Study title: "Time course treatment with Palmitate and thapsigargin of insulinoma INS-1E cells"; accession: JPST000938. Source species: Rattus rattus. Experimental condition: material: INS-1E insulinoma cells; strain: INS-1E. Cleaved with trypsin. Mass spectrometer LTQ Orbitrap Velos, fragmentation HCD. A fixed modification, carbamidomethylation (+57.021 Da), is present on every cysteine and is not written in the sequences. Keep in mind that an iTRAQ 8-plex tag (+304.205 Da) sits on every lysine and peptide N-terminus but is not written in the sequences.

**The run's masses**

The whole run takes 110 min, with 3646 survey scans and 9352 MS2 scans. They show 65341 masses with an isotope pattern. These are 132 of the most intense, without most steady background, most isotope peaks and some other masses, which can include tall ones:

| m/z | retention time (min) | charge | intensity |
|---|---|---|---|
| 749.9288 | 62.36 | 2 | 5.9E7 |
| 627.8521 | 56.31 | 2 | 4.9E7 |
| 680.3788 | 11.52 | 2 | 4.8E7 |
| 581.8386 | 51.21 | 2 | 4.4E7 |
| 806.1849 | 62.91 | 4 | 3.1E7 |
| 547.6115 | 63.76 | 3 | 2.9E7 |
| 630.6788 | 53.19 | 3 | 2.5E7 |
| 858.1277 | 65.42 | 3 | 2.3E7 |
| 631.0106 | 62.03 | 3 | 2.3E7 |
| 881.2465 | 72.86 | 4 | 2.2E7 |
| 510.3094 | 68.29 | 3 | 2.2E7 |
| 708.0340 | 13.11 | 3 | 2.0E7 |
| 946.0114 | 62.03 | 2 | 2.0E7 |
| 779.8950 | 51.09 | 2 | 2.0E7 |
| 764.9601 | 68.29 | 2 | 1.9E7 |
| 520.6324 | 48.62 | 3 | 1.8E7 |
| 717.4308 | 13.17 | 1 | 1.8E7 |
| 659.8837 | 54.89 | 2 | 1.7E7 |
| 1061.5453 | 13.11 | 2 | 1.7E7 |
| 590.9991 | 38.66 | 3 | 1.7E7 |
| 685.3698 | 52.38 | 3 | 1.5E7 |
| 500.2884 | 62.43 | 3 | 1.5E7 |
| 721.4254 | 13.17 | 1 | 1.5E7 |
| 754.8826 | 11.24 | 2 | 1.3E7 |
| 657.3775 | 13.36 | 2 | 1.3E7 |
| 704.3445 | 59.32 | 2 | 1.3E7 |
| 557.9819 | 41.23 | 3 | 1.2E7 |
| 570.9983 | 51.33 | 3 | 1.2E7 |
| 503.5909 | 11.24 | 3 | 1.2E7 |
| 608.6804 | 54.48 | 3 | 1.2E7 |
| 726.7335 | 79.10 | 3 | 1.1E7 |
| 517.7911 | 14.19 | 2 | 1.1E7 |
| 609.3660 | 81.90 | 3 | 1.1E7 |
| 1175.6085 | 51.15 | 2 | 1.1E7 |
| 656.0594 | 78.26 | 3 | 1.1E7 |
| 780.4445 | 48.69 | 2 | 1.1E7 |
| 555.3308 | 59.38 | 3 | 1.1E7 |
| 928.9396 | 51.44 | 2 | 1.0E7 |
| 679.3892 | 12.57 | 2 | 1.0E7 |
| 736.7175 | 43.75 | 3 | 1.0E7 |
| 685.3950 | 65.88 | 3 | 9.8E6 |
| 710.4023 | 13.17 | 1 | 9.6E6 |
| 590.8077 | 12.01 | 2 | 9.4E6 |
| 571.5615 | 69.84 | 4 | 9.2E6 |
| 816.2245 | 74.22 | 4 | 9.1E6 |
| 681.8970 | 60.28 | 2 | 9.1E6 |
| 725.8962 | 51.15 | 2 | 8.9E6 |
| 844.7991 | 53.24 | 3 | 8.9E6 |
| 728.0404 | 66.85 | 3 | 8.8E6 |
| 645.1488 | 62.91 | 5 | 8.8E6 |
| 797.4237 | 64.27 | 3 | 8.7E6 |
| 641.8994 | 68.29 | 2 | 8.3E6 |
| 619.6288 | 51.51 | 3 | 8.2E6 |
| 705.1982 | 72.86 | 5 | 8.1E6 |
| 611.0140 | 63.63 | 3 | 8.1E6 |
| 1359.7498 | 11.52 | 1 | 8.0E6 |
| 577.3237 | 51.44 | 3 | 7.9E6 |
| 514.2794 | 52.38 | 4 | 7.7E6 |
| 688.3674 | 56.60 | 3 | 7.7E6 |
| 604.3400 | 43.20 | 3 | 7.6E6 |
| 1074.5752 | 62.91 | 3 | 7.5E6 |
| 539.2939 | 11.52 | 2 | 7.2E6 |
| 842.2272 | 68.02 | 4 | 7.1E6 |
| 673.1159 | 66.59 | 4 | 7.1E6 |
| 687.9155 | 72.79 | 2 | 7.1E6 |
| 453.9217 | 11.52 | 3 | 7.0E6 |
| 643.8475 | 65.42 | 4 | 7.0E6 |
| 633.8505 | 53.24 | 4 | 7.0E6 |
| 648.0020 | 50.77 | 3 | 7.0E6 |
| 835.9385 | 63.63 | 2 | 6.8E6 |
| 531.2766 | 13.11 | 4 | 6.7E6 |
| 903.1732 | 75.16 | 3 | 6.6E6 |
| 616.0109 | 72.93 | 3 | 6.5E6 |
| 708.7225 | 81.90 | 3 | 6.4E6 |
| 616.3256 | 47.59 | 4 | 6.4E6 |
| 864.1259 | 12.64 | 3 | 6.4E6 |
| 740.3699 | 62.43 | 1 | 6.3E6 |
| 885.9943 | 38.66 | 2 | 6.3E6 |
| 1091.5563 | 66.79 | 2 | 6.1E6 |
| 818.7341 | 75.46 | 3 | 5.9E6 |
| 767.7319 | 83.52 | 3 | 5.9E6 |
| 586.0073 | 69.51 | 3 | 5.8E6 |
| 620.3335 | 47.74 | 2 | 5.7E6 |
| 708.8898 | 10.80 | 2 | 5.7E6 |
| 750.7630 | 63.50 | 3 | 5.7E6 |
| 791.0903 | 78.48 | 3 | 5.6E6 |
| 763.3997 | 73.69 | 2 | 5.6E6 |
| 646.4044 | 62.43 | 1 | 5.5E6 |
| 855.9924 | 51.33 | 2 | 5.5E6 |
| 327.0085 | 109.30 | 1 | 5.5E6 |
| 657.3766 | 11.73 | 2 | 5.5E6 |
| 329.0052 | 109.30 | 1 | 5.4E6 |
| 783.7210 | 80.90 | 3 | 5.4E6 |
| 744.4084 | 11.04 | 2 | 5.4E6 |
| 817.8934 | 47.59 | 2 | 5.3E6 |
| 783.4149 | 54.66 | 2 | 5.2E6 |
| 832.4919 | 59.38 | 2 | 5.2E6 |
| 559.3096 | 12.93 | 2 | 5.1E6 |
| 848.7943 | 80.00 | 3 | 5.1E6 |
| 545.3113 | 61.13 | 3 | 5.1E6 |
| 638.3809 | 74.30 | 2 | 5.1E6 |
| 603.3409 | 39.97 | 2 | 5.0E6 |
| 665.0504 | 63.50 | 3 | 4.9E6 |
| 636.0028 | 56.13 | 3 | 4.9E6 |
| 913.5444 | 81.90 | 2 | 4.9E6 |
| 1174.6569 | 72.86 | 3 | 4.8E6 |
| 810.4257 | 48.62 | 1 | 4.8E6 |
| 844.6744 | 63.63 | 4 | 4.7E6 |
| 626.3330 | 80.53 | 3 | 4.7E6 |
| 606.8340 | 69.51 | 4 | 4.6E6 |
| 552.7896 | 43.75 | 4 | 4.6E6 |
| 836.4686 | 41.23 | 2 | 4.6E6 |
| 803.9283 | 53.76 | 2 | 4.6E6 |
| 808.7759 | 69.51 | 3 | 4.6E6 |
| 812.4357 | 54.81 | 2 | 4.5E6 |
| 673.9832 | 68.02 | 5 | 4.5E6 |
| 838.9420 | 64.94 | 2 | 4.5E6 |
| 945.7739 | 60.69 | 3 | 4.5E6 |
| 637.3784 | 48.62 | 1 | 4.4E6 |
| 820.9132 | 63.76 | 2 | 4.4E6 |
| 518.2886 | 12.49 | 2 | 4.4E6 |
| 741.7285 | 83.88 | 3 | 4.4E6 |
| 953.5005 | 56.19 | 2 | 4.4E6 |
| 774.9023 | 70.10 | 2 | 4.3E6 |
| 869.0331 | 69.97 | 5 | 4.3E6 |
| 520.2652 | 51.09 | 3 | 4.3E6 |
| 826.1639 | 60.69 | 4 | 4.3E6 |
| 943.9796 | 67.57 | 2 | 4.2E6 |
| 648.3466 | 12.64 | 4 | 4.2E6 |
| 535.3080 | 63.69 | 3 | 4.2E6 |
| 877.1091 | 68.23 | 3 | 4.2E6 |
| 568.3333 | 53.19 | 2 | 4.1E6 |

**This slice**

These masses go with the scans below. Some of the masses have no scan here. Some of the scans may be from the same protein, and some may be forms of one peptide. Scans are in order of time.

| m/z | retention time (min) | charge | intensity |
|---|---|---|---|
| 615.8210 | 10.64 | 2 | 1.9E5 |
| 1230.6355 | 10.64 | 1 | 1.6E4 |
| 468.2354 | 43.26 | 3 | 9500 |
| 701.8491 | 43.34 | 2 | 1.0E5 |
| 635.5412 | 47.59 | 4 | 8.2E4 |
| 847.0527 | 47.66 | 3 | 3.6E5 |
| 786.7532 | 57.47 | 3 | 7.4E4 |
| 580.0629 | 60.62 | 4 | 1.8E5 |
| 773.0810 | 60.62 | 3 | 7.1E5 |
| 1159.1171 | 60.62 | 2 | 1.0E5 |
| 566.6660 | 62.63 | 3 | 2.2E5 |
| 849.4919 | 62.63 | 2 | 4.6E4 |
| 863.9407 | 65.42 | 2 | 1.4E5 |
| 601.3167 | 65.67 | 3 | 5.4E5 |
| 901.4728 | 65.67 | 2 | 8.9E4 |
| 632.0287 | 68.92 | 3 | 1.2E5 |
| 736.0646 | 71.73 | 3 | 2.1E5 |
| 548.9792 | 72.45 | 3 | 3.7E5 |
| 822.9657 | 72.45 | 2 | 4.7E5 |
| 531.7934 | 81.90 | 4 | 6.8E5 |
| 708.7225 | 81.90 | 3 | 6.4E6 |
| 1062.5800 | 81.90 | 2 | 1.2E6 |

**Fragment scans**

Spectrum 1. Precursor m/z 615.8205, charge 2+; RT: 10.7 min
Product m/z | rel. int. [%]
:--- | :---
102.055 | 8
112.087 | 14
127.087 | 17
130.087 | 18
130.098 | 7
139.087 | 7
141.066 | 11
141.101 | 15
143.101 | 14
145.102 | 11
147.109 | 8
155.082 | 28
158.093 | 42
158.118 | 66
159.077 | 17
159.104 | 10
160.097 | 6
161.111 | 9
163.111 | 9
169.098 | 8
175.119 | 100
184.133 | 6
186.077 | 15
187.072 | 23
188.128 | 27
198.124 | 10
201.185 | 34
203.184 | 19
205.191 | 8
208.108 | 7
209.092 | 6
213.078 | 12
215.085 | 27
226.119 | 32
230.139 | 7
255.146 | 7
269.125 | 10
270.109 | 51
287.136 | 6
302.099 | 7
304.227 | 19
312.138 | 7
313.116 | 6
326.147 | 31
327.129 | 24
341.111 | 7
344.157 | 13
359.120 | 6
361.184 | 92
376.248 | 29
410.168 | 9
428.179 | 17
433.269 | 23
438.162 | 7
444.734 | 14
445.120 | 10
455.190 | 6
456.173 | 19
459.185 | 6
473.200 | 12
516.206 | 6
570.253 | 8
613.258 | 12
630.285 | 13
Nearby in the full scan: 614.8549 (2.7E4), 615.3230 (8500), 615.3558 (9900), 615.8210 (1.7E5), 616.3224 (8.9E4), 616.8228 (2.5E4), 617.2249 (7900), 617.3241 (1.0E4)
Suggested sequence: AGPAPGDGER
Confidence in the match: very strong
Ion assignments:
* 175.119 = y1
* 361.184 = y3
* 270.109 = PGD internal
* 158.093 = y1-17
* 226.119 = GPA internal
* 376.248 = b1
* 327.129 = PGDG internal
* 433.269 = b2
* 456.173 = PGDGE internal
* 112.087 = Imm-R-17
* 344.157 = y3-17
* 630.285 = y6
* 613.258 = y6-17
* 102.055 = Imm-E
* 302.099 = DGE internal
* 359.120 = GDGE internal
* 516.206 = y5-17
* 287.136 = y2-17
* 459.185 = y4-17

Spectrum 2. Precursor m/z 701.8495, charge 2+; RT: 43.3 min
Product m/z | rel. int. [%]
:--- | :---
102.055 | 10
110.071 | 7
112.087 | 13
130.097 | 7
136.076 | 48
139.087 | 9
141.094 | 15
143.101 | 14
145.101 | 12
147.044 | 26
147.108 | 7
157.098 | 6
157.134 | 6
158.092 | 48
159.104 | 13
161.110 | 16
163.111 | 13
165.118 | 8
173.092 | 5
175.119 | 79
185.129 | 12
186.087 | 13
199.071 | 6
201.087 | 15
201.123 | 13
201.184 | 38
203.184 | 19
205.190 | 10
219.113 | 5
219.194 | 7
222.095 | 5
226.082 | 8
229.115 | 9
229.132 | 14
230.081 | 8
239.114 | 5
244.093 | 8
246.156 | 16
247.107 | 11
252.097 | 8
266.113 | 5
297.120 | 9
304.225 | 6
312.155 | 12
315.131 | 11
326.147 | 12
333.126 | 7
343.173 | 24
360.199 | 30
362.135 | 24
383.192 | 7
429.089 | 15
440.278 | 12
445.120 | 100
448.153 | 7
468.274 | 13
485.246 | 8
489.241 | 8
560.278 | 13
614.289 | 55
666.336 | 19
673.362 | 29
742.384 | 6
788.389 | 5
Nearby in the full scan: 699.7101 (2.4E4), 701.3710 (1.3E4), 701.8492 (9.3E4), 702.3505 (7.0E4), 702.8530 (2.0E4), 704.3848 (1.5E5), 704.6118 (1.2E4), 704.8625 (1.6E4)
Suggested sequence: YM(+15.99)DLAENAR
Confidence in the match: very strong
Ion assignments:
* 175.119 = y1
* 158.092 = y1-17
* 136.076 = Imm-Y
* 360.199 = y3
* 673.362 = y6
* 343.173 = y3-17
* 666.336 = b3-64
* 246.156 = y2
* 229.132 = y2-17
* 112.087 = Imm-R-17
* 468.274 = b1
* 560.278 = y5
* 440.278 = a1
* 315.131 = AEN internal
* 102.055 = Imm-E
* 297.120 = AEN-18 internal
* 489.241 = y4
* 788.389 = y7

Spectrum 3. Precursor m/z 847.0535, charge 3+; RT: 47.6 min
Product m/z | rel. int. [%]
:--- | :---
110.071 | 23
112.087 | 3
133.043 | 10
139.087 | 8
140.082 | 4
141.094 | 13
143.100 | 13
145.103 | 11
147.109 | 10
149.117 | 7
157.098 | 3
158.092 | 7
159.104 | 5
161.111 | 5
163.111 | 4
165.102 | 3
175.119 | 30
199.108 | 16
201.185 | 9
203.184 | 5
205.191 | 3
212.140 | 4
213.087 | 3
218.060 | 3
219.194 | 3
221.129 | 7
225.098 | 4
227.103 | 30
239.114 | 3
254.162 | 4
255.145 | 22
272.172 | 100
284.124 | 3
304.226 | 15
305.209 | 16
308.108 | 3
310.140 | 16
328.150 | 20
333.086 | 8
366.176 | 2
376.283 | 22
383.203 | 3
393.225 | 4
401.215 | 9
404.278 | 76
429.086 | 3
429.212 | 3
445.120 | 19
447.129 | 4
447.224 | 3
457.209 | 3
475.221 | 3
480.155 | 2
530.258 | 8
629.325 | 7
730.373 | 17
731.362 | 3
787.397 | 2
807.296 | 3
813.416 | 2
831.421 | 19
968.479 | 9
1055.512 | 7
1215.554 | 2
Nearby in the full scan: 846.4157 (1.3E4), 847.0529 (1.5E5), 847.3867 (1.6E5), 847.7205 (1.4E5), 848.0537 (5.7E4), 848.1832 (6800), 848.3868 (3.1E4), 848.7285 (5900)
Suggested sequence: VPETFCGDNCSHTTVEEPR
Confidence in the match: very strong
Ion assignments:
* 272.172 = y2
* 404.278 = b1
* 175.119 = y1
* 227.103 = PE internal
* 110.071 = Imm-H
* 255.145 = y2-17
* 376.283 = a1
* 328.150 = PET internal
* 831.421 = y7
* 730.373 = y6
* 199.108 = PE-28 internal
* 305.209 = intact tag
* 310.140 = PET-18 internal
* 133.043 = Imm-C(cam)
* 401.215 = y3
* 968.479 = y8
* 530.258 = y4
* 333.086 = CGD internal
* 629.325 = y5
* 158.092 = y1-17
* 1055.512 = y9
* 225.098 = SH internal
* 254.162 = y2-18
* 447.129 = CGDN internal
* 112.087 = Imm-R-17
* 383.203 = y3-18
* 239.114 = HT internal
* 475.221 = PETF internal
* 308.108 = FC internal
* 218.060 = CG internal
* 480.155 = FCGD internal
* 813.416 = y7-18
* 1215.554 = y10

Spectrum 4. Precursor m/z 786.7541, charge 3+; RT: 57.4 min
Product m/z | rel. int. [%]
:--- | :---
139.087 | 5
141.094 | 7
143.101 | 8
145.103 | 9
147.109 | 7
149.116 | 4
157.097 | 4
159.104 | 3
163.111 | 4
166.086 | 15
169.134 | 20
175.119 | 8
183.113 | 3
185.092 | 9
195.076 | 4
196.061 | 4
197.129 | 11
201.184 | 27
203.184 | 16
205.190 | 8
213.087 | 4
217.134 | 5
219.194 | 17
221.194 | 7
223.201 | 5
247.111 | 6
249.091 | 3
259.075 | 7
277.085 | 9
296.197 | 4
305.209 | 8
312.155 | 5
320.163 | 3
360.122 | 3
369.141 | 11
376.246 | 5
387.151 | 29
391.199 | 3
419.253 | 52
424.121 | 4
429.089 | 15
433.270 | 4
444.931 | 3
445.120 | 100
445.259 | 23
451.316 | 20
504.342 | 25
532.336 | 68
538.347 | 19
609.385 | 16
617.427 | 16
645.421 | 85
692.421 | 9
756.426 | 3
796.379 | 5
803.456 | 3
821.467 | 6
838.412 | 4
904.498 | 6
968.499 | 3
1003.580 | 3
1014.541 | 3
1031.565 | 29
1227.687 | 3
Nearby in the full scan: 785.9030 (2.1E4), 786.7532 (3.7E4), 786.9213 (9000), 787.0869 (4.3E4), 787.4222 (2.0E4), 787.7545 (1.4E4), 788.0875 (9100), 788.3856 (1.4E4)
Suggested sequence: NLLPSSDPVVM(+15.99)EM(+15.99)ASK
Confidence in the match: very strong
Ion assignments:
* 645.421 = b3
* 532.336 = b2
* 419.253 = b1
* 1031.565 = b7
* 387.151 = PSSD internal
* 504.342 = a2
* 451.316 = y1
* 169.134 = PV-28 internal
* 538.347 = y2
* 609.385 = y3
* 617.427 = a3
* 197.129 = PV internal
* 277.085 = M(+15.99)E internal
* 692.421 = y4-64
* 185.092 = PS internal
* 305.209 = intact tag
* 259.075 = M(+15.99)E-18 internal
* 247.111 = VM(+15.99) internal
* 821.467 = y5-64
* 312.155 = DPV internal
* 213.087 = DP internal
* 424.121 = M(+15.99)EM(+15.99) internal
* 157.097 = PS-28 internal
* 296.197 = PVV internal
* 249.091 = M(+15.99)E-28 internal
* 1014.541 = b7-17
* 756.426 = y4
* 968.499 = y6-64
* 1003.580 = a7
* 1227.687 = b9

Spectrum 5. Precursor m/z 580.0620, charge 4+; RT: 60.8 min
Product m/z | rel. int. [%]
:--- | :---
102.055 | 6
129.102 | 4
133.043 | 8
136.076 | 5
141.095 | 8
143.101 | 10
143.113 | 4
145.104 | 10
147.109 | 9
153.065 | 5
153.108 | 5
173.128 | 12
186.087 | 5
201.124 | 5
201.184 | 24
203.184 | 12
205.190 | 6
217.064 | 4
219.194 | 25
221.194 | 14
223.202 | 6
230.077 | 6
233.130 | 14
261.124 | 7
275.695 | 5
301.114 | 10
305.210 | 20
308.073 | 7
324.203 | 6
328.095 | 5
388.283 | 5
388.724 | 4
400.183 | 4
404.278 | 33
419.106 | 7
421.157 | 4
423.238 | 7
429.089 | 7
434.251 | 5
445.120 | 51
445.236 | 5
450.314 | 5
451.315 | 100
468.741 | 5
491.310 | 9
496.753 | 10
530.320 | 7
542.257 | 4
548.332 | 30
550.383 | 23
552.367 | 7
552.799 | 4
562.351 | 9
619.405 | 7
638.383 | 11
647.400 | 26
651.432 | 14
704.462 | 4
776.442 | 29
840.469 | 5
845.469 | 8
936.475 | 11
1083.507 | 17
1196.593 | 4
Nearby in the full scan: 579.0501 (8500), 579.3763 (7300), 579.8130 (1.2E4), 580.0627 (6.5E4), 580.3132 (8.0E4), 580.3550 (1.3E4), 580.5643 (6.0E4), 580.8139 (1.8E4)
Suggested sequence: VSGVECM(+15.99)IVANDATVK
Confidence in the match: very strong
Ion assignments:
* 451.315 = y1
* 404.278 = b1
* 548.332 = b3
* 776.442 = b5
* 647.400 = b4
* 550.383 = y2
* 305.210 = intact tag
* 1083.507 = b7
* 233.130 = M(+15.99)I-28 internal
* 651.432 = y3
* 173.128 = TV-28 internal
* 936.475 = b6
* 301.114 = AND internal
* 491.310 = b2
* 133.043 = Imm-C(cam)
* 619.405 = a4
* 308.073 = CM(+15.99) internal
* 261.124 = M(+15.99)I internal
* 530.320 = b3-18
* 102.055 = Imm-E
* 230.077 = ND internal
* 186.087 = AN internal
* 275.695 = y2(2+)
* 201.124 = TV internal
* 1196.593 = b8
* 400.183 = VAND internal
* 704.462 = y4-18
* 421.157 = CM(+15.99)I internal

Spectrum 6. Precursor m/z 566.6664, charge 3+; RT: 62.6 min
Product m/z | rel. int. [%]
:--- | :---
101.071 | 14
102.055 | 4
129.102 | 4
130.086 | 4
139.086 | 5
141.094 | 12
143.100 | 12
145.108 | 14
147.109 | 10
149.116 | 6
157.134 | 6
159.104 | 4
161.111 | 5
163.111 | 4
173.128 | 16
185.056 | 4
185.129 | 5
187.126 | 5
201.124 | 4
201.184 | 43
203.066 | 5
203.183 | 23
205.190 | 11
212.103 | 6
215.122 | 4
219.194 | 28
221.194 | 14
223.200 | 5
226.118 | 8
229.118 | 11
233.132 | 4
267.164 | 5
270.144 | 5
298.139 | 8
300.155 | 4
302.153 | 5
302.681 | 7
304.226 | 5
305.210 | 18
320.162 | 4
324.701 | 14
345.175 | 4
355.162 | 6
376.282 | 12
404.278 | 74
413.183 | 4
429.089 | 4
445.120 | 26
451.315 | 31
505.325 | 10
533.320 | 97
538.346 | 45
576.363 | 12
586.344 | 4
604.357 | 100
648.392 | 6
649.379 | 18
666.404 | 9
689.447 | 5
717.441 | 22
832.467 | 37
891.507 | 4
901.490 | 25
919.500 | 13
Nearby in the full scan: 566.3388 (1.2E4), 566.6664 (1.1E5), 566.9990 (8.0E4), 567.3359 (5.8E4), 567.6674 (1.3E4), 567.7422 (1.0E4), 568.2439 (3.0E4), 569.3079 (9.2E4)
Suggested sequence: VEALDSLQSK
Confidence in the match: very strong
Ion assignments:
* 604.357 = b3
* 533.320 = b2
* 404.278 = b1
* 538.346 = y2
* 832.467 = b5
* 451.315 = y1
* 901.490 = b6-18
* 717.441 = b4
* 305.210 = intact tag
* 649.379 = y3-17
* 173.128 = SL-28 internal
* 324.701 = y3-18(2+)
* 101.071 = Imm-Q
* 919.500 = b6
* 376.282 = a1
* 576.363 = a3
* 229.118 = LD internal
* 505.325 = a2
* 666.404 = y3
* 648.392 = y3-18
* 157.134 = AL-28 internal
* 185.129 = AL internal
* 203.066 = DS internal
* 689.447 = a4
* 300.155 = ALD internal
* 891.507 = a6
* 102.055 = Imm-E
* 586.344 = b3-18
* 185.056 = DS-18 internal
* 201.124 = SL internal

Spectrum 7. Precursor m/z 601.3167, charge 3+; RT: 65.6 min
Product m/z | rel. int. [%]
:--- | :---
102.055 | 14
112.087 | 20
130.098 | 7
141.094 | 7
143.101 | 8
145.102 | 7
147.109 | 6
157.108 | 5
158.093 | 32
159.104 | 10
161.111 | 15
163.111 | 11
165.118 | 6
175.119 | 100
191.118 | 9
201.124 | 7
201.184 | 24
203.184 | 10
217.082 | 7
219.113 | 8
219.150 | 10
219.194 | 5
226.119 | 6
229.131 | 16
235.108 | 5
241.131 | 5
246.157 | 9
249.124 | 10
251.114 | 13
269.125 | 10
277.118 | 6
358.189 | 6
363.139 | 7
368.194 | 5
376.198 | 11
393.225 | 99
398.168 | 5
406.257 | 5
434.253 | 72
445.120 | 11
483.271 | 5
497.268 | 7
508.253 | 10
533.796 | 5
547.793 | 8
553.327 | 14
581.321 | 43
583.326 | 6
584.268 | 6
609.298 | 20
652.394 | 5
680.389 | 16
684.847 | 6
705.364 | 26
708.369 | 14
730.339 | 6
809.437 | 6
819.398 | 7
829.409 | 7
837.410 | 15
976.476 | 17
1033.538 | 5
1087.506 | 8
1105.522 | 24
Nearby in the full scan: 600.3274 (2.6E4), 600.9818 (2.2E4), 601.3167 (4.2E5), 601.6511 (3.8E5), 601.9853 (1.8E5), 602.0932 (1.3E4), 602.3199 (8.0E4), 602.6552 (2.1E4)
Suggested sequence: EFVEREVTDFAR
Confidence in the match: very strong
Ion assignments:
* 175.119 = y1
* 393.225 = y3
* 434.253 = b1
* 581.321 = b2
* 158.093 = y1-17
* 705.364 = b9(2+)
* 1105.522 = y9-17
* 112.087 = Imm-R-17
* 609.298 = y5
* 976.476 = y8-17
* 229.131 = y2-17
* 680.389 = b3
* 837.410 = y7
* 708.369 = y6
* 553.327 = a2
* 102.055 = Imm-E
* 376.198 = y3-17
* 508.253 = y4
* 191.118 = FA-28 internal
* 246.157 = y2
* 219.113 = FA internal
* 547.793 = b6(2+)
* 217.082 = TD internal
* 497.268 = y8(2+)
* 819.398 = y7-18
* 201.124 = VT internal
* 684.847 = y11(2+)
* 809.437 = b4
* 652.394 = a3
* 483.271 = b5(2+)
* 406.257 = a1
* 157.108 = y1-18

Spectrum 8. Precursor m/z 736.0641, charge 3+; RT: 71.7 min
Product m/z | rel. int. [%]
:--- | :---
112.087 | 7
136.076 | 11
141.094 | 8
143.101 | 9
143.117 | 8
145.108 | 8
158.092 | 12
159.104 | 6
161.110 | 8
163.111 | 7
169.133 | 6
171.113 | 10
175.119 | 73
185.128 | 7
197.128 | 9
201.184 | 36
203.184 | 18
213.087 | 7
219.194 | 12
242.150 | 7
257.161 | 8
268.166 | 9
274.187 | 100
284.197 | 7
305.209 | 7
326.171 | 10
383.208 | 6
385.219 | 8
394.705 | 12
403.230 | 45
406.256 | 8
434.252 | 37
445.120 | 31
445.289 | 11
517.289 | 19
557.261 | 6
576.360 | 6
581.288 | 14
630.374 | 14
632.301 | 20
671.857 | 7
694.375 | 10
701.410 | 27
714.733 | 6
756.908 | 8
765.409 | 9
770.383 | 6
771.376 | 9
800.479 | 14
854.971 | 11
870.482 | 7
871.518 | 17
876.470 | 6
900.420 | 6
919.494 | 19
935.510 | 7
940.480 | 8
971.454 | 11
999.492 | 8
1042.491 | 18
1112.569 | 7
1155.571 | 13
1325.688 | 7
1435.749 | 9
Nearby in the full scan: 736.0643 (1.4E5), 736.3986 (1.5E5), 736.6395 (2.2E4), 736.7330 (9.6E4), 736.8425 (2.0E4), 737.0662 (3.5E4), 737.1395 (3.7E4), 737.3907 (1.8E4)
Suggested sequence: EM(+15.99)LAVAVLAAERGGDEVR
Confidence in the match: very strong
Ion assignments:
* 274.187 = y2
* 175.119 = y1
* 403.230 = y3
* 434.252 = b1
* 701.410 = b4-64
* 632.301 = y6
* 517.289 = b2-64
* 1042.491 = y10-17
* 871.518 = b6-64
* 581.288 = b2
* 630.374 = b3-64
* 800.479 = b5-64
* 1155.571 = y11-17
* 394.705 = y7(2+)
* 158.092 = y1-17
* 971.454 = y9-17
* 694.375 = b3
* 171.113 = AV internal
* 765.409 = b4
* 771.376 = y7-17
* 406.256 = a1
* 756.908 = y15(2+)
* 385.219 = y3-18
* 257.161 = y2-17
* 143.117 = AV-28 internal
* 671.857 = y13(2+)
* 185.128 = LA internal
* 305.209 = intact tag
* 1325.688 = y13-17
* 935.510 = b6
* 112.087 = Imm-R-17
* 242.150 = AVA internal
* 284.197 = LAV internal
* 714.733 = precursor-64(3+)
* 770.383 = y7-18
* 557.261 = y5-18
* 900.420 = y8-17

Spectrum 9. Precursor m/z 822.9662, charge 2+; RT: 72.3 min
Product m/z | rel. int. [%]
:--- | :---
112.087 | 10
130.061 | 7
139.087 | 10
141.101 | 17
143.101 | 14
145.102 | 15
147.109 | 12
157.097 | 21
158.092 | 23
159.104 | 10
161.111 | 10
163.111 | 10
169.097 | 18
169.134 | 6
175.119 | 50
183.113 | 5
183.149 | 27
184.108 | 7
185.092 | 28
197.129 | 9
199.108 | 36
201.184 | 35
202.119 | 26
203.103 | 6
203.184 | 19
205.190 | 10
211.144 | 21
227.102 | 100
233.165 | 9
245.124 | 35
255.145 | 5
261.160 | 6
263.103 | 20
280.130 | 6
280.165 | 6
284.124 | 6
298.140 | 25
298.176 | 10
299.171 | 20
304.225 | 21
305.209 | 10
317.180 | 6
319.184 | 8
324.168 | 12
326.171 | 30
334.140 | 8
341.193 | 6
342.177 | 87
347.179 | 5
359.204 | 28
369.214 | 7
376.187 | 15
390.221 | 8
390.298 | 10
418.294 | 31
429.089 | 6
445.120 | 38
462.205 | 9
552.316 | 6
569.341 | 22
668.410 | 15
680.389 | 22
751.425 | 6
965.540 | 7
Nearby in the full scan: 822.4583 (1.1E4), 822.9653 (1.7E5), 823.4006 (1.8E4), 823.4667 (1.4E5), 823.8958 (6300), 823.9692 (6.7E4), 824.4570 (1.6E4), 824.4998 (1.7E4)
Suggested sequence: LFDAPEVPLPSR
Confidence in the match: very strong
Ion assignments:
* 342.177 = y3-17
* 175.119 = y1
* 245.124 = y2-17
* 418.294 = b1
* 326.171 = PEV internal
* 359.204 = y3
* 298.140 = APE internal
* 158.092 = y1-17
* 569.341 = y5
* 680.389 = b3
* 668.410 = y6
* 112.087 = Imm-R-17
* 298.176 = LPS internal
* 305.209 = intact tag
* 390.298 = a1
* 390.221 = y7-18(2+)
* 334.140 = FDA internal
* 965.540 = y9
* 280.130 = APE-18 internal
* 552.316 = y5-17
* 751.425 = b4
* 341.193 = y3-18
* 284.124 = DAP internal
* 280.165 = LPS-18 internal

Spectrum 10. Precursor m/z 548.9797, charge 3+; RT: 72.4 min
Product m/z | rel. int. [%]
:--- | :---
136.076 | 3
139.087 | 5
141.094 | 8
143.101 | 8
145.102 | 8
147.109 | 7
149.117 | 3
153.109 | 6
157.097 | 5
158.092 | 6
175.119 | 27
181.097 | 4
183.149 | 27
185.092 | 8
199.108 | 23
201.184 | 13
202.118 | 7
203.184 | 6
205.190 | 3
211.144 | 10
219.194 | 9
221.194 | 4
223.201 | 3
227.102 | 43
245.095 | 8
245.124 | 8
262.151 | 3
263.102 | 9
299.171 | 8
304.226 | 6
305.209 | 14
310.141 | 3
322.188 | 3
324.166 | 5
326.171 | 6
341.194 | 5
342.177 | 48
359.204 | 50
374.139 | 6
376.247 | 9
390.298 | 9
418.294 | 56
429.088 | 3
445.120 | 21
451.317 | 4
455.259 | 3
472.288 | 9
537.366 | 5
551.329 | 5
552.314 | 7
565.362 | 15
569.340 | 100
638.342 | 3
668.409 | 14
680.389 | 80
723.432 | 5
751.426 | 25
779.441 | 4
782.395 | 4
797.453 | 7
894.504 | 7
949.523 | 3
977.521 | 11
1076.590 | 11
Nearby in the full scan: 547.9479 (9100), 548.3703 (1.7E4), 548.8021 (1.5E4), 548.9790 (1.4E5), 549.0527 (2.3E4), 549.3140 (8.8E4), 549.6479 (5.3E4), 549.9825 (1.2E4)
The same neutral mass as scan 9, at another charge and at about the same time. The peaks in common include that scan's b1, b3, b4, y1, y3, y5 and y6.
Suggested sequence: LFDAPEVPLPSR
Confidence in the match: very strong
Ion assignments:
* 569.340 = y5
* 680.389 = b3
* 418.294 = b1
* 359.204 = y3
* 342.177 = y3-17
* 227.102 = PE internal
* 175.119 = y1
* 183.149 = PL-28 internal
* 751.426 = b4
* 199.108 = PE-28 internal
* 565.362 = b2
* 668.409 = y6
* 305.209 = intact tag
* 1076.590 = b7
* 977.521 = b6
* 211.144 = PL internal
* 390.298 = a1
* 472.288 = y4
* 263.102 = FD internal
* 185.092 = PS internal
* 245.124 = y2-17
* 552.314 = y5-17
* 797.453 = y7
* 894.504 = y8
* 158.092 = y1-17
* 326.171 = PEV internal
* 341.194 = y3-18
* 723.432 = a4
* 157.097 = PS-28 internal
* 551.329 = y5-18
* 537.366 = a2
* 779.441 = y7-18
* 455.259 = y4-17
* 949.523 = a6
* 262.151 = y2

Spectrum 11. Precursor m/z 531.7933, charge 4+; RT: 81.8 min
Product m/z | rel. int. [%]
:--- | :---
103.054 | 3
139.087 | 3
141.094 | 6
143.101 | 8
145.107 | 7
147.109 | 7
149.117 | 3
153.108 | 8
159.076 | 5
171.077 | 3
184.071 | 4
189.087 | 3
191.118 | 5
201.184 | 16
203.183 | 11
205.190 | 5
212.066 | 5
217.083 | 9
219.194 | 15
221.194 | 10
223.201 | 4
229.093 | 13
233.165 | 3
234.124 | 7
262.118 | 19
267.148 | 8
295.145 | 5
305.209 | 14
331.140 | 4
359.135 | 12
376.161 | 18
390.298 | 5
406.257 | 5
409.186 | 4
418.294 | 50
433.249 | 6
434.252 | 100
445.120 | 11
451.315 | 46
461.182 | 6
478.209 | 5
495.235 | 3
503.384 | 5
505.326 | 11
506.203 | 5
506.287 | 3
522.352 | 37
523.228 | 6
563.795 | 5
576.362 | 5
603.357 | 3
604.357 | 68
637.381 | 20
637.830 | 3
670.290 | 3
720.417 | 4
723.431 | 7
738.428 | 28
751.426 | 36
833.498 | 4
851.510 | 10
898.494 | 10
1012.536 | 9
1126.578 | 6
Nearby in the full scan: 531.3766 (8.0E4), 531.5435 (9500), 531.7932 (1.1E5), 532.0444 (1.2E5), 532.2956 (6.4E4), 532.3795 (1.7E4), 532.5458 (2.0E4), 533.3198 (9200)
Suggested sequence: EVAFFNNFLTDAK
Confidence in the match: very strong
Ion assignments:
* 434.252 = b1
* 604.357 = b3
* 451.315 = y1
* 522.352 = y2
* 751.426 = b4
* 738.428 = y4
* 637.381 = y3
* 262.118 = FN internal
* 376.161 = FNN internal
* 305.209 = intact tag
* 229.093 = NN internal
* 505.326 = a2
* 898.494 = b5
* 851.510 = y5
* 1012.536 = b6
* 217.083 = TD internal
* 267.148 = FF-28 internal
* 723.431 = a4
* 234.124 = FN-28 internal
* 523.228 = FFNN internal
* 1126.578 = b7
* 406.257 = a1
* 576.362 = a3
* 295.145 = FF internal
* 833.498 = y5-18
* 720.417 = y4-18
* 409.186 = FFN internal
* 189.087 = TD-28 internal

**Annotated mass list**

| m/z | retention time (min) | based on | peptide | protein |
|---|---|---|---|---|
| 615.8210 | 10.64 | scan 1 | AGPAPGDGER | Srrt |
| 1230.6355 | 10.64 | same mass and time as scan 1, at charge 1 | AGPAPGDGER | Srrt |
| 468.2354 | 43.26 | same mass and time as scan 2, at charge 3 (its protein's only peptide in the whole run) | YM(+15.99)DLAENAR | Specc1l (rests on one peptide) |
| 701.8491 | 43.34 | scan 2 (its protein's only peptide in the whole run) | YM(+15.99)DLAENAR | Specc1l (rests on one peptide) |
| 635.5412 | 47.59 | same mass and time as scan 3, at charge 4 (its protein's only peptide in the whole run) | VPETFCGDNCSHTTVEEPR | Bbx (rests on one peptide) |
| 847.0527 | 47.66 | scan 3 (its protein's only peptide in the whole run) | VPETFCGDNCSHTTVEEPR | Bbx (rests on one peptide) |
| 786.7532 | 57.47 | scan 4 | NLLPSSDPVVM(+15.99)EM(+15.99)ASK | Mtor |
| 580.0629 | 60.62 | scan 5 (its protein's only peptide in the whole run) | VSGVECM(+15.99)IVANDATVK | Mccc2 (rests on one peptide) |
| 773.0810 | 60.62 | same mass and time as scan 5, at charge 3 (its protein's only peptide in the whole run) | VSGVECM(+15.99)IVANDATVK | Mccc2 (rests on one peptide) |
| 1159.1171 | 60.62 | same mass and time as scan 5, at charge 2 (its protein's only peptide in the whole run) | VSGVECM(+15.99)IVANDATVK | Mccc2 (rests on one peptide) |
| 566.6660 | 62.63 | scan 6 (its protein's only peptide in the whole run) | VEALDSLQSK | Mfn2 (rests on one peptide) |
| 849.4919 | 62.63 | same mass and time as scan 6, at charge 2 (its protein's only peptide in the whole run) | VEALDSLQSK | Mfn2 (rests on one peptide) |
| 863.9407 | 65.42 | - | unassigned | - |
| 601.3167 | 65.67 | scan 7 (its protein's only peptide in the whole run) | EFVEREVTDFAR | Mrpl43 (rests on one peptide) |
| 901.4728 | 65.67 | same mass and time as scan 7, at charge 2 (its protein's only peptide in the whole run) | EFVEREVTDFAR | Mrpl43 (rests on one peptide) |
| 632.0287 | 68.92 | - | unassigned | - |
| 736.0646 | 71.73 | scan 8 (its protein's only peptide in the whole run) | EM(+15.99)LAVAVLAAERGGDEVR | Bpnt2 (rests on one peptide) |
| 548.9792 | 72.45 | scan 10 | LFDAPEVPLPSR | Mtor |
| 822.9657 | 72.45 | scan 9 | LFDAPEVPLPSR | Mtor |
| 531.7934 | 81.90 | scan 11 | EVAFFNNFLTDAK | Srrt |
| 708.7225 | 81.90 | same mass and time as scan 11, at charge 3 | EVAFFNNFLTDAK | Srrt |
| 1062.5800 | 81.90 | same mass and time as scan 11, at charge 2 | EVAFFNNFLTDAK | Srrt |

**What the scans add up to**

- Scans 1 and 11: 2 peptides of Arsenite-resistance protein 2 (Srrt, A0A8I6AM26, Rattus norvegicus). These scans cover residues 291-300 and 745-757 of its 874 residues.
- Scans 4, 9 and 10: 2 peptides of Serine/threonine-protein kinase mTOR (Mtor, P42346, Rattus norvegicus). These scans cover residues 113-128 and 1121-1132 of its 2549 residues.